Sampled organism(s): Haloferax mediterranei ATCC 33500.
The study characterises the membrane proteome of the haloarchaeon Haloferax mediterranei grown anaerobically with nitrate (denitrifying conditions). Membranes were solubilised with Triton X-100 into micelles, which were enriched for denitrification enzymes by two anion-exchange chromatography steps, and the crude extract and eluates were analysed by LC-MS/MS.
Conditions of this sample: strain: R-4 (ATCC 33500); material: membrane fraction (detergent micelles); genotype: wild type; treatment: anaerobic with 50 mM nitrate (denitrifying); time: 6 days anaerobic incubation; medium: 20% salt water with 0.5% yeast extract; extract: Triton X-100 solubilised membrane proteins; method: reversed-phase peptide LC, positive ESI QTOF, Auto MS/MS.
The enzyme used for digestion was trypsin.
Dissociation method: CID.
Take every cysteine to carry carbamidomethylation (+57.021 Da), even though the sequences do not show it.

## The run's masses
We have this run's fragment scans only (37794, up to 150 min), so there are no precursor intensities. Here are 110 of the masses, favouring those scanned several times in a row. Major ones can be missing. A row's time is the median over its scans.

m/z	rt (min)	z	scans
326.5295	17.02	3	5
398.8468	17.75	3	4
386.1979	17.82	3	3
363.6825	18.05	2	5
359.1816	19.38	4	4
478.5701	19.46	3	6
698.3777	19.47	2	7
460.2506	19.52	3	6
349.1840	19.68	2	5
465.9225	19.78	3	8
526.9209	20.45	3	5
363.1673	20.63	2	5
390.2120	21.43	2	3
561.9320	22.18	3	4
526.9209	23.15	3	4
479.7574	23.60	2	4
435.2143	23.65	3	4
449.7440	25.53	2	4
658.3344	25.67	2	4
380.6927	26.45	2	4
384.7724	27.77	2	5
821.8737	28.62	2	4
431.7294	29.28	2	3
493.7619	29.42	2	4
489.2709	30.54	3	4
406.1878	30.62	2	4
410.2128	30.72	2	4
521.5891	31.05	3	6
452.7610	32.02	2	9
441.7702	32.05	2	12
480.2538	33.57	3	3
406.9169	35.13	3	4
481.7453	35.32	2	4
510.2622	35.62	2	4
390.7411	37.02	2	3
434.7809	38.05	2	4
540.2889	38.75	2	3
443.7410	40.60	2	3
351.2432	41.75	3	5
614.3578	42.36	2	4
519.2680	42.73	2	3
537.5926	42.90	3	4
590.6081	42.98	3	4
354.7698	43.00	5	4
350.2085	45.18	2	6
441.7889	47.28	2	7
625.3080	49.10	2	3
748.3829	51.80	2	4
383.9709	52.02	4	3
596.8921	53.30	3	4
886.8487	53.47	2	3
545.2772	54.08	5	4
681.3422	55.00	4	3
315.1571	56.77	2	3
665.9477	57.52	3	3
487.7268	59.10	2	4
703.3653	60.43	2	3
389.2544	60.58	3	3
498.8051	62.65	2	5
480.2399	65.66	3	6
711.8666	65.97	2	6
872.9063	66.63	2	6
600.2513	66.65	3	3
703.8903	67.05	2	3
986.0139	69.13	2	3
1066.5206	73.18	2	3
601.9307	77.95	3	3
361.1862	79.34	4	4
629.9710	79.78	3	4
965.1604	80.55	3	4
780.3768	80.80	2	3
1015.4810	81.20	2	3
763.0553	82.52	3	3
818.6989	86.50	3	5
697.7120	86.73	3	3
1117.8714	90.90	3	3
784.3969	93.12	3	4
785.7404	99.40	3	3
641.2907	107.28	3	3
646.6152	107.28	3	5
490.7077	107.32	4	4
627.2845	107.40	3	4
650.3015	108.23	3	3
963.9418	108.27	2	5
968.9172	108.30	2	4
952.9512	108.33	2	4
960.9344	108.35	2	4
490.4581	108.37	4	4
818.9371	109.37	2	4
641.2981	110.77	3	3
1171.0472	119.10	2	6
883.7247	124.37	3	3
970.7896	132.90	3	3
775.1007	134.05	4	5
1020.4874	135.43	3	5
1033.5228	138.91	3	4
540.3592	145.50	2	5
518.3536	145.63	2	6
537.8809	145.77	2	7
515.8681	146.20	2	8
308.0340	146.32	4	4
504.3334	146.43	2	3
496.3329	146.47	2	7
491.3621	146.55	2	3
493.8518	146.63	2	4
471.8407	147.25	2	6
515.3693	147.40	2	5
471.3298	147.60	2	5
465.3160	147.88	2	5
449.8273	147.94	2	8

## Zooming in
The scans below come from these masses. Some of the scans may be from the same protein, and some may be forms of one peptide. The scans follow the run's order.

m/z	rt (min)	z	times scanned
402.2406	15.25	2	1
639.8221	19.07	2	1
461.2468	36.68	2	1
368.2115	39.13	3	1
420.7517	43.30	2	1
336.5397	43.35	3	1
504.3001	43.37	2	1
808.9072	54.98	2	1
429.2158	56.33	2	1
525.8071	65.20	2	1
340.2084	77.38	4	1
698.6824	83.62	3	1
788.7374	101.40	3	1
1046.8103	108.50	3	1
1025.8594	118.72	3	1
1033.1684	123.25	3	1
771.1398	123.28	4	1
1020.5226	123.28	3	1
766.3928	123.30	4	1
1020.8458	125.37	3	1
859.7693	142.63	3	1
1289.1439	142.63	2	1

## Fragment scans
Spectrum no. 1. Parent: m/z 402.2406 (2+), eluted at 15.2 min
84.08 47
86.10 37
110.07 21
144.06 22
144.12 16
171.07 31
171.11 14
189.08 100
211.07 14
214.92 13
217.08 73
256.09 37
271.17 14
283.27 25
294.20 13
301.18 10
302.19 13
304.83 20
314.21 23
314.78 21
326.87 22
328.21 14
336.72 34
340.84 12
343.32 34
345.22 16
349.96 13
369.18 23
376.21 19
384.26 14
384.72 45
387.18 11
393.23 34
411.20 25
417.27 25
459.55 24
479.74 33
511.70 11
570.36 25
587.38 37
Suggested sequence: no peptide assigned

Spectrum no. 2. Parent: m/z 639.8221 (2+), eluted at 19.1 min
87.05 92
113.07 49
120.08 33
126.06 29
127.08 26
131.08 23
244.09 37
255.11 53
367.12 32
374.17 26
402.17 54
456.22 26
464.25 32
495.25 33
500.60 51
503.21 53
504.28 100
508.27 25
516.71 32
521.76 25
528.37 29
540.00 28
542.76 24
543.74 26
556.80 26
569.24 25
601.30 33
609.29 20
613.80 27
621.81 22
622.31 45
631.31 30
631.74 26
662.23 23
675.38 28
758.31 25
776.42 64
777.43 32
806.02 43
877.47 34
Suggested sequence: GTNETTK(carb)SIER [low]
From: Large ribosomal subunit protein eL8 (rpl7AE, I3R865), if the peptide is right
Labelled peaks:
mz,ion
504.28,y4
675.38,y5
776.42,y6
877.47,y7
503.21,b5
495.25,y8-17^2+
255.11,b3-18
131.08,a2
631.31,precursor-17^2+
87.05,immonium N

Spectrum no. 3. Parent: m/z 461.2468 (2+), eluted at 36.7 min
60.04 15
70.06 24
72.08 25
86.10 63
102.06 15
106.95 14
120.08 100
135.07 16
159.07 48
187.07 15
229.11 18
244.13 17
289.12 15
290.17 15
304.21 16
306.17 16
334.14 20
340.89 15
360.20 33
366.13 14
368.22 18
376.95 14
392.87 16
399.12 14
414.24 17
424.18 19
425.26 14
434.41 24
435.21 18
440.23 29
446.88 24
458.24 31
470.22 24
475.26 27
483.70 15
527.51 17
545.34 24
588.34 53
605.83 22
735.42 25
Suggested sequence: DAFLEK(carb)R [moderate]
From: 1,4-dihydroxy-2-naphthoyl-CoA synthase (menB, I3R4S7), if the peptide is right
Labelled peaks:
mz,ion
475.26,y3
588.34,y4
735.42,y5
368.22,y5^2+
187.07,b2
334.14,b3
458.24,y3-17
159.07,a2
86.10,immonium L/I
120.08,immonium F

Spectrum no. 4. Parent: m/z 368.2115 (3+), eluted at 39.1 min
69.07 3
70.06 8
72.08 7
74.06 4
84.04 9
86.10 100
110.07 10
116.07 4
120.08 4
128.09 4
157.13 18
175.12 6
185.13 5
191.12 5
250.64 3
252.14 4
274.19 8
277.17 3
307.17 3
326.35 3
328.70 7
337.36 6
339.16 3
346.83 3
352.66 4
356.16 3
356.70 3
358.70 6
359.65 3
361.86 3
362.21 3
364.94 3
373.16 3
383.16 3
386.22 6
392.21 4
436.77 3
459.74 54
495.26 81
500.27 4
Suggested sequence: IAFDRPEVR [high]
From: 1,4-dihydroxy-2-naphthoyl-CoA synthase (menB, I3R4S7)
Labelled peaks:
mz,ion
175.12,y1
274.19,y2
500.27,y4
250.64,y4^2+
328.70,y5^2+
386.22,y6^2+
459.74,y7^2+
495.26,y8^2+
185.13,b2
157.13,a2
362.21,precursor-18^3+
70.06,immonium P
72.08,immonium V
84.04,immonium E-18
86.10,immonium L/I
120.08,immonium F

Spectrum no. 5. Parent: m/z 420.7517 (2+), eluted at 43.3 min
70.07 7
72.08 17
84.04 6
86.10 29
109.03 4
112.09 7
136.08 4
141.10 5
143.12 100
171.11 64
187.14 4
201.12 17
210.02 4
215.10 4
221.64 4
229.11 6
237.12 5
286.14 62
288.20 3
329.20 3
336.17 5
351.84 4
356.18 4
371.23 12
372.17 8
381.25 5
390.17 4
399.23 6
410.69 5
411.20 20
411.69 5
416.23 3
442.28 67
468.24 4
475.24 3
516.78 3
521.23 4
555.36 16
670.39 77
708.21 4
Suggested sequence: AVDIPAVR [moderate]
From: 1,4-dihydroxy-2-naphthoyl-CoA synthase (menB, I3R4S7), if the peptide is right
Labelled peaks:
mz,ion
442.28,y4
221.64,y4^2+
555.36,y5
670.39,y6
171.11,b2
286.14,b3
399.23,b4
143.12,a2
371.23,a4
381.25,int. IPAV
70.07,immonium P
72.08,immonium V
86.10,immonium L/I
112.09,immonium R-17

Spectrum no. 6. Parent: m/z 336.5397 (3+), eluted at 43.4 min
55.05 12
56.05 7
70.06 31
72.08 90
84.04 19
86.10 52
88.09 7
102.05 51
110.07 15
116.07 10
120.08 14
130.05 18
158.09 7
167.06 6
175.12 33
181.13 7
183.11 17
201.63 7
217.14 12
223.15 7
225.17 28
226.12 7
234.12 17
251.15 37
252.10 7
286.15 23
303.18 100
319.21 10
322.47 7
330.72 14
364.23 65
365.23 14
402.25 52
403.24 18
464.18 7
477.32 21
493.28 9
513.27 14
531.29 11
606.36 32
Suggested sequence: LHILEVQR [very high]
From: 1,4-dihydroxy-2-naphthoyl-CoA synthase (menB, I3R4S7)
Labelled peaks:
mz,ion
175.12,y1
303.18,y2
402.25,y3
201.63,y3^2+
531.29,y4
251.15,b2
364.23,b3
477.32,b4
606.36,b5
158.09,y1-17
286.15,y2-17
513.27,y4-18
223.15,a2
72.08,immonium V
84.04,immonium E-18
86.10,immonium L/I
102.05,immonium E
110.07,immonium H

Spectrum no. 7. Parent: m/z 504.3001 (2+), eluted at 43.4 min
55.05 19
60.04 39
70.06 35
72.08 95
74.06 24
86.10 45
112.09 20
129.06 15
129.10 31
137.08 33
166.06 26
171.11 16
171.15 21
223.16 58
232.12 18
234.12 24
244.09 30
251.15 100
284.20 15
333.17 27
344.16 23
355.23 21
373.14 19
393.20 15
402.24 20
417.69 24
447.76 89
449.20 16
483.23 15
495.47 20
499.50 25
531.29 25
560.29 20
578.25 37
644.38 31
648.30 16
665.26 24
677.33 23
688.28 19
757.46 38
Suggested sequence: LHILEVQR [high]
From: 1,4-dihydroxy-2-naphthoyl-CoA synthase (menB, I3R4S7)
Labelled peaks:
mz,ion
531.29,y4
644.38,y5
757.46,y6
447.76,y7^2+
251.15,b2
223.16,a2
72.08,immonium V
86.10,immonium L/I
112.09,immonium R-17

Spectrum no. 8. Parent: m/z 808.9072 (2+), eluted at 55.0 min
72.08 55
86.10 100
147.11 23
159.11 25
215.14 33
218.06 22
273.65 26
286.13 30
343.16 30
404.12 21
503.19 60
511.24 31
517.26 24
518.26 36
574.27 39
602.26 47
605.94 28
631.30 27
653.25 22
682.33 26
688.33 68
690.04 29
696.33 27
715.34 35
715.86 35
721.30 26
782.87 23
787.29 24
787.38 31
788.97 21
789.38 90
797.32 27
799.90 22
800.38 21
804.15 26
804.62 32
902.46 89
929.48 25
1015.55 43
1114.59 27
Suggested sequence: ADVGCVLLTGNGPSEK [very high]
From: 1,4-dihydroxy-2-naphthoyl-CoA synthase (menB, I3R4S7)
Labelled peaks:
mz,ion
147.11,y1
517.26,y5
631.30,y6
688.33,y7
789.38,y8
902.46,y9
1015.55,y10
715.86,y14^2+
343.16,b4
503.19,b5
602.26,b6
715.34,b7
929.48,b9
574.27,a6
799.90,precursor-18^2+
800.38,precursor-17^2+
218.06,int. GC
72.08,immonium V
86.10,immonium L/I

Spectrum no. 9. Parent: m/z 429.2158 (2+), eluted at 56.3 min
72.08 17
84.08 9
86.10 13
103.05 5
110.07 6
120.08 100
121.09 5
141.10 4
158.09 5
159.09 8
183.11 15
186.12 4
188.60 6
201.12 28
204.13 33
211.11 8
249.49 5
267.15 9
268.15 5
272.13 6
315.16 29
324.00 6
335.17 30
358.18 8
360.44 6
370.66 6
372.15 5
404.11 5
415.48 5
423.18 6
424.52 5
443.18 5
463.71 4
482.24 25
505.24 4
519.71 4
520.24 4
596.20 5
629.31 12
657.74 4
Suggested sequence: EVFFMGK [high]
From: 1,4-dihydroxy-2-naphthoyl-CoA synthase (menB, I3R4S7)
Labelled peaks:
mz,ion
204.13,y2
335.17,y3
482.24,y4
629.31,y5
315.16,y5^2+
186.12,y2-18
211.11,b2-18
358.18,b3-18
505.24,b4-18
201.12,a2
72.08,immonium V
84.08,immonium K-17
120.08,immonium F

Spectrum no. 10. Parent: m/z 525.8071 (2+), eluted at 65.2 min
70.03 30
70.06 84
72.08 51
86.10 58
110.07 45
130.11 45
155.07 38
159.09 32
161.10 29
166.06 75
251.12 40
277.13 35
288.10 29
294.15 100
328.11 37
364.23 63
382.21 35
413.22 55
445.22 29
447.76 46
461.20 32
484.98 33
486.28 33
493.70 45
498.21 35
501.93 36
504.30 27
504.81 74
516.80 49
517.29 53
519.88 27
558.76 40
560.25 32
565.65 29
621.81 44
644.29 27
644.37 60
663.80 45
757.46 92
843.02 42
Suggested sequence: no confident match

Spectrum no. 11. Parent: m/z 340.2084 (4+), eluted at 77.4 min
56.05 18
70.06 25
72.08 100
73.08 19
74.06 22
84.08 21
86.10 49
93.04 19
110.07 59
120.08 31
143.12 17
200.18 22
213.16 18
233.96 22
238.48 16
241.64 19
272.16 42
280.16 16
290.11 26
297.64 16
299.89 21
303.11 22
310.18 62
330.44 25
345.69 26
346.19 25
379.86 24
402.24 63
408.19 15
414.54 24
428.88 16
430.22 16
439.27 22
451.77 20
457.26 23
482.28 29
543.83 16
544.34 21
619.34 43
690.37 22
Suggested sequence: TGILAVLAHHLGR [very high]
From: Arginine:ornithine antiporter (nhaC4, I3R6J1)
Labelled peaks:
mz,ion
482.28,y4
619.34,y5
310.18,y5^2+
690.37,y6
345.69,y6^2+
402.24,y7^2+
451.77,y8^2+
543.83,y10^2+
272.16,b3
72.08,immonium V
86.10,immonium L/I
110.07,immonium H
73.08,immonium V isotope

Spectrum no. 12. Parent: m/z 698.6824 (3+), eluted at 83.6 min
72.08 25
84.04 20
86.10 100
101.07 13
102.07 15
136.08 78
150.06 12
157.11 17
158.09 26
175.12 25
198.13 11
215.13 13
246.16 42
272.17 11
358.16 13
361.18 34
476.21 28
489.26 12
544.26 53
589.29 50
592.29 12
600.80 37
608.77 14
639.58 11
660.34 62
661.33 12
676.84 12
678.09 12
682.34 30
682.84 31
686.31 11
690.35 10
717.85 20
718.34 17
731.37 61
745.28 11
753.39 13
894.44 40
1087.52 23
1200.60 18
Suggested sequence: NAFRPGTVDELYAALDDAR [very high]
From: 1,4-dihydroxy-2-naphthoyl-CoA synthase (menB, I3R4S7)
Labelled peaks:
mz,ion
175.12,y1
246.16,y2
361.18,y3
476.21,y4
589.29,y5
660.34,y6
731.37,y7
894.44,y8
489.26,b4
1087.52,b10
544.26,b10^2+
1200.60,b11
600.80,b11^2+
682.34,b12^2+
717.85,b13^2+
157.11,y1-18
592.29,b11-17^2+
358.16,int. DEL
72.08,immonium V
84.04,immonium E-18
86.10,immonium L/I
136.08,immonium Y
682.84,b12^2+ isotope

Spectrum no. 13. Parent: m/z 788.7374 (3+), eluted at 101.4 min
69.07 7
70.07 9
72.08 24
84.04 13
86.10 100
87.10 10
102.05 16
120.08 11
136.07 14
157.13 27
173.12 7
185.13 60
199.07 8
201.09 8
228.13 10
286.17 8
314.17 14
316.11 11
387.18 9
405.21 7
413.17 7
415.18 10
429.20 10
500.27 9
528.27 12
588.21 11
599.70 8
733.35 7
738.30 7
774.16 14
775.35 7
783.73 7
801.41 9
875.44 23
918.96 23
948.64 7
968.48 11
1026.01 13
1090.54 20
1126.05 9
Suggested sequence: IAEDVSPEEIVMHLPELADEK [high]
From: Large ribosomal subunit protein eL8 (rpl7AE, I3R865)
Labelled peaks:
mz,ion
801.41,y7
875.44,y15^2+
918.96,y16^2+
968.48,y17^2+
1026.01,y18^2+
1090.54,y19^2+
1126.05,y20^2+
185.13,b2
314.17,b3
429.20,b4
528.27,b5
157.13,a2
201.09,int. AE
316.11,int. AED
70.07,immonium P
72.08,immonium V
84.04,immonium E-18
86.10,immonium L/I
102.05,immonium E
87.10,immonium L/I isotope

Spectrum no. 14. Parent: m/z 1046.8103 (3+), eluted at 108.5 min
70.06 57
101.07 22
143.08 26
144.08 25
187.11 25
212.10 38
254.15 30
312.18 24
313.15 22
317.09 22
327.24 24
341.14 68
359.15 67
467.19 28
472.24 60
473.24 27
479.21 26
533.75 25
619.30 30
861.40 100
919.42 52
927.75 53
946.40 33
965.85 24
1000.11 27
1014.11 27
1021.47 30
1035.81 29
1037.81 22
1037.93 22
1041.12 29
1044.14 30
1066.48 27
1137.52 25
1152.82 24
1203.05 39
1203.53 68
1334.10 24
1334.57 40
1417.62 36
Suggested sequence: (carb)-VSEIFDPDRWEPVDGSEAFDDITYHR [low]
From: 1,4-dihydroxy-2-naphthoyl-CoA synthase (menB, I3R4S7), if the peptide is right
Labelled peaks:
mz,ion
312.18,y2
919.42,y7
1066.48,y8
533.75,y8^2+
1137.52,y9
861.40,y15^2+
1203.05,y20^2+
1334.10,y22^2+
143.08,b1
359.15,b3
472.24,b4
619.30,b5
946.40,b8
1417.62,b11
212.10,b2-18
341.14,b3-18
1041.12,precursor-17^3+
473.24,int. IFDP
70.06,immonium P

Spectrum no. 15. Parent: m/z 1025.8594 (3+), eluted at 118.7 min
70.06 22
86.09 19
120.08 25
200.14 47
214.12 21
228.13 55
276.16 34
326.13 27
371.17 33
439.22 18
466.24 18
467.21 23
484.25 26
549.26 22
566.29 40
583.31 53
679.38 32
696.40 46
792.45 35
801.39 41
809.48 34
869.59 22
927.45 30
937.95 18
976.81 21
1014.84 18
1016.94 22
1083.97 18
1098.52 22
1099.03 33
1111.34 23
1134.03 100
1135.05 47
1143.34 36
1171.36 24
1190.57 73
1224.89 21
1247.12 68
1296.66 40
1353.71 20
Suggested sequence: GNAQLVLIAEDVSPEEIVM(ox)HLPELADEK [high]
From: Large ribosomal subunit protein eL8 (rpl7AE, I3R865)
Labelled peaks:
mz,ion
276.16,y2
801.39,y7
1098.52,y19^2+
1134.03,y20^2+
1190.57,y21^2+
1247.12,y22^2+
1296.66,y23^2+
371.17,b4
484.25,b5
583.31,b6
696.40,b7
809.48,b8
466.24,b5-18
566.29,b6-17
679.38,b7-17
792.45,b8-17
70.06,immonium P
86.09,immonium L/I
1099.03,y19^2+ isotope

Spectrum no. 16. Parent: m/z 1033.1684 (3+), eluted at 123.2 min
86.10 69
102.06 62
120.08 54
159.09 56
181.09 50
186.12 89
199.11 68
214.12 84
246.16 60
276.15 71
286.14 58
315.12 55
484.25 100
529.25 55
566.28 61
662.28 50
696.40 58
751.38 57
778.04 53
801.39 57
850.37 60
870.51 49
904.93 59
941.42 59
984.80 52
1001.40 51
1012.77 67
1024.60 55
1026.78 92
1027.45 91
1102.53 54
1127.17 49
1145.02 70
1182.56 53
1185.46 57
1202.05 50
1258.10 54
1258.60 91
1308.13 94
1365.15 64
Suggested sequence: GNAQLVLIAEDVSPEEIVMHLPELADEK and a calcium ion in place of two protons (+37.947 Da), position not fixed by the fragments [low]
From: Large ribosomal subunit protein eL8 (rpl7AE, I3R865), if the peptide is right
Labelled peaks:
mz,ion
276.15,y2
801.39,y7
1145.02,y20^2+
1258.10,y22^2+
484.25,b5
696.40,b7
86.10,immonium L/I
102.06,immonium E
1258.60,y22^2+ isotope

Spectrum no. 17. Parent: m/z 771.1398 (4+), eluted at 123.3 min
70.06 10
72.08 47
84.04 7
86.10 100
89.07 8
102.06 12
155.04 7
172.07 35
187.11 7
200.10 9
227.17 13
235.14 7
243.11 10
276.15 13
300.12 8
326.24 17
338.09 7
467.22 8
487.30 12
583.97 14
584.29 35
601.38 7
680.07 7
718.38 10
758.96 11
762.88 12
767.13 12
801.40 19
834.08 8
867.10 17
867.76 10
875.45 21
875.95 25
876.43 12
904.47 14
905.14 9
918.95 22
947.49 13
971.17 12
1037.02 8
Suggested sequence: GNAQLVLIAEDVSPEEIVMHLPELADEK with a sodium ion in place of a proton (+21.982 Da) (unlocalised) [low]
From: Large ribosomal subunit protein eL8 (rpl7AE, I3R865), if the peptide is right
Labelled peaks:
mz,ion
276.15,y2
801.40,y7
875.45,y15^2+
583.97,y15^3+
918.95,y16^2+
904.47,y24^3+
172.07,b2
243.11,b3
155.04,b2-17
467.22,b5-17
187.11,int. VS
200.10,int. AQ
326.24,int. LVL
70.06,immonium P
72.08,immonium V
84.04,immonium E-18
86.10,immonium L/I
102.06,immonium E
875.95,y15^2+ isotope

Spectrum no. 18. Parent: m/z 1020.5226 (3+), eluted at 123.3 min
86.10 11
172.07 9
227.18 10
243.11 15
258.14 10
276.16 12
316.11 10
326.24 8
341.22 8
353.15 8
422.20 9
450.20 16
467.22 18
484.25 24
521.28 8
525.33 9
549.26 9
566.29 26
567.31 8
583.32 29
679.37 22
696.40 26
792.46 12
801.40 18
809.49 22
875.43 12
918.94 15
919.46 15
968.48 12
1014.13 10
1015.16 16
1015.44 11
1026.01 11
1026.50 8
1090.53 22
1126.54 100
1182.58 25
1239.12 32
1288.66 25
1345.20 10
Compared with scan 15, this peptide measures about 16.01 Da lighter. The peaks in common include that scan's b5, b6, b7, b8, y2 and y7. Shifted by that mass, divided by the ion's charge: that scan's y19^2+ to 1090.53, y22^2+ to 1239.12, y23^2+ to 1288.66.
Suggested sequence: GNAQLVLIAEDVSPEEIVMHLPELADEK [very high]
From: Large ribosomal subunit protein eL8 (rpl7AE, I3R865)
Labelled peaks:
mz,ion
276.16,y2
801.40,y7
1182.58,y10
875.43,y15^2+
918.94,y16^2+
968.48,y17^2+
1026.01,y18^2+
1090.53,y19^2+
1239.12,y22^2+
1288.66,y23^2+
1345.20,y24^2+
172.07,b2
243.11,b3
484.25,b5
583.32,b6
696.40,b7
809.49,b8
258.14,y2-18
353.15,b4-18
467.22,b5-17
566.29,b6-17
679.37,b7-17
792.46,b8-17
86.10,immonium L/I

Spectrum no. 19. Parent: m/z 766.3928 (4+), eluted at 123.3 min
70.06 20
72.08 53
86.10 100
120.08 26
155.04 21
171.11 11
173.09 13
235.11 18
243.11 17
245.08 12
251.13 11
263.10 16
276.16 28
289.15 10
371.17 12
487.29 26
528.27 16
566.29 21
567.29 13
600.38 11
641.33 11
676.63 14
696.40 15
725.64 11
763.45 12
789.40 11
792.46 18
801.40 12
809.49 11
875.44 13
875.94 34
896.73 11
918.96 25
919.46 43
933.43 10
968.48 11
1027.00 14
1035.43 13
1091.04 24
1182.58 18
Suggested sequence: GNAQLVLIAEDVSPEEIVMHLPELADEK picked at isotope +3 [high]
From: Large ribosomal subunit protein eL8 (rpl7AE, I3R865)
Labelled peaks:
mz,ion
276.16,y2
801.40,y7
1182.58,y10
641.33,y11^2+
875.44,y15^2+
918.96,y16^2+
968.48,y17^2+
243.11,b3
371.17,b4
696.40,b7
809.49,b8
155.04,b2-17
566.29,b6-17
792.46,b8-17
245.08,int. ED
70.06,immonium P
72.08,immonium V
86.10,immonium L/I
875.94,y15^2+ isotope
919.46,y16^2+ isotope

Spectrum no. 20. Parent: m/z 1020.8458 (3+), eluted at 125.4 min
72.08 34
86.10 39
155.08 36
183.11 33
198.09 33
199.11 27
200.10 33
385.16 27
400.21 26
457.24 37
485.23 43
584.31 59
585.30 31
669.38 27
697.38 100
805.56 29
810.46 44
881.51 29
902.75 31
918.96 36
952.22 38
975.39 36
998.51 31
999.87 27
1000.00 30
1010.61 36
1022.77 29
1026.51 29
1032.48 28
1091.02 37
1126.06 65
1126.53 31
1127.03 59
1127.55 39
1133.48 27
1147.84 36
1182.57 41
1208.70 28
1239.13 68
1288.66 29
Compared with scan 18, the neutral mass is about 0.97 Da heavier. Recurring here: that scan's y10, y16^2+, y22^2+ and y23^2+. Shifted by that mass: that scan's b5 to 485.23, b7 to 697.38, b8 to 810.46.
Suggested sequence: GN(deam)AQLVLIAEDVSPEEIVMHLPELADEK [moderate]; or GNAQ(deam)LVLIAEDVSPEEIVMHLPELADEK [very low]
From: Large ribosomal subunit protein eL8 (rpl7AE, I3R865)
Labelled peaks for the first candidate:
mz,ion
1182.57,y10
918.96,y16^2+
1126.06,y20^2+
1239.13,y22^2+
1288.66,y23^2+
485.23,b5
584.31,b6
697.38,b7
810.46,b8
881.51,b9
457.24,a5
72.08,immonium V
86.10,immonium L/I

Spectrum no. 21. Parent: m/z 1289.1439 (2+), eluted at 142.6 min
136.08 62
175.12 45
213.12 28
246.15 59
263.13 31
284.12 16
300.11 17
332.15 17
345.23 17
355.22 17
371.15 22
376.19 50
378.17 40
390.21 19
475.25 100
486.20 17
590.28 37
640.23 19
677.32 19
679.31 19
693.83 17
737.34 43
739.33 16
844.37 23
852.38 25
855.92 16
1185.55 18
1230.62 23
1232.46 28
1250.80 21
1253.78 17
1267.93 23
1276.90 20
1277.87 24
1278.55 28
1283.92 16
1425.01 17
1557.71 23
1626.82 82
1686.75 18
Suggested sequence: (ac)-AVYVDFDVPADLADSAVEALEVAR [high]
From: Large ribosomal subunit protein eL8 (rpl7AE, I3R865)
Labelled peaks:
mz,ion
175.12,y1
246.15,y2
345.23,y3
1230.62,y12
1626.82,y16
213.12,b2
376.19,b3
475.25,b4
590.28,b5
737.34,b6
852.38,b7
136.08,immonium Y

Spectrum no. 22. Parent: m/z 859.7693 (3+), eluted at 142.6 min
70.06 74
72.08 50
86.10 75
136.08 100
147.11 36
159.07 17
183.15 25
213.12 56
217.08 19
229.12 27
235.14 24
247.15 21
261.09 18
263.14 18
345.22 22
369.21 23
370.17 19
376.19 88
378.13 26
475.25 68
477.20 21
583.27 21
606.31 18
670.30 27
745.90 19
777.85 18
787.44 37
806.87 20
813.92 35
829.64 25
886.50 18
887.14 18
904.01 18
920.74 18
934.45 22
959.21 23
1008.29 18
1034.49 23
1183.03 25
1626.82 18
Same neutral mass as scan 21, at another charge and at about the same time. Recurring here: scan 21's b2, b3, b4, y3 and y16.
Suggested sequence: (ac)-AVYVDFDVPADLADSAVEALEVAR [high]
From: Large ribosomal subunit protein eL8 (rpl7AE, I3R865)
Labelled peaks:
mz,ion
345.22,y3
787.44,y7
886.50,y8
1626.82,y16
813.92,y16^2+
213.12,b2
376.19,b3
475.25,b4
229.12,int. DL
378.13,int. DFD
477.20,int. VDFD
583.27,int. PADLAD
70.06,immonium P
72.08,immonium V
86.10,immonium L/I
136.08,immonium Y

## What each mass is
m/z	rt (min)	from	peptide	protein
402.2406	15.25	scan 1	unlabelled	-
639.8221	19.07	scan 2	GTNETTK(carb)SIER (only a guess)	rpl7AE, if the peptide is right
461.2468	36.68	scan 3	DAFLEK(carb)R (uncertain)	menB, if the peptide is right
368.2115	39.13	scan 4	IAFDRPEVR	menB
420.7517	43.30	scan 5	AVDIPAVR (uncertain)	menB, if the peptide is right
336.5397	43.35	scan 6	LHILEVQR	menB
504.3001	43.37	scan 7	LHILEVQR	menB
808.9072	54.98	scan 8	ADVGCVLLTGNGPSEK	menB
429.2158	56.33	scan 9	EVFFMGK	menB
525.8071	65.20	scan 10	unlabelled	-
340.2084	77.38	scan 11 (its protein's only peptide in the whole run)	TGILAVLAHHLGR	nhaC4 (rests on one peptide)
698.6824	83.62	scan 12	NAFRPGTVDELYAALDDAR	menB
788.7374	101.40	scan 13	IAEDVSPEEIVMHLPELADEK	rpl7AE
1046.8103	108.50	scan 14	(carb)-VSEIFDPDRWEPVDGSEAFDDITYHR (only a guess)	menB, if the peptide is right
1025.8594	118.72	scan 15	GNAQLVLIAEDVSPEEIVM(ox)HLPELADEK	rpl7AE
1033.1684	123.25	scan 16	GNAQLVLIAEDVSPEEIVMHLPELADEK plus a calcium ion in place of two protons (+37.947 Da), site not determined (only a guess)	rpl7AE, if the peptide is right
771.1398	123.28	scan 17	GNAQLVLIAEDVSPEEIVMHLPELADEK, carrying a sodium ion in place of a proton (+21.982 Da) at an undetermined site (only a guess)	rpl7AE, if the peptide is right
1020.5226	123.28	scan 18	GNAQLVLIAEDVSPEEIVMHLPELADEK	rpl7AE
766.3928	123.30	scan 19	GNAQLVLIAEDVSPEEIVMHLPELADEK picked at isotope +3	rpl7AE
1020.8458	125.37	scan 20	GN(deam)AQLVLIAEDVSPEEIVMHLPELADEK (site uncertain)	rpl7AE
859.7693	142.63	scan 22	(ac)-AVYVDFDVPADLADSAVEALEVAR	rpl7AE
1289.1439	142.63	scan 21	(ac)-AVYVDFDVPADLADSAVEALEVAR	rpl7AE

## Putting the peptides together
- Scans 4, 6, 7, 8, 9 and 12: 5 peptides of 1,4-dihydroxy-2-naphthoyl-CoA synthase (menB, I3R4S7). These scans cover residues 36-63, 66-81, 125-132 and 202-208 of its 305 residues. Scans 3, 5 and 14 may belong here too.
- Scans 13, 15, 18, 19, 20, 21 and 22: 3 peptides of Large ribosomal subunit protein eL8 (rpl7AE, I3R865). These scans cover residues 2-25 and 44-71 of its 120 residues. Scans 2, 16 and 17 may belong here too.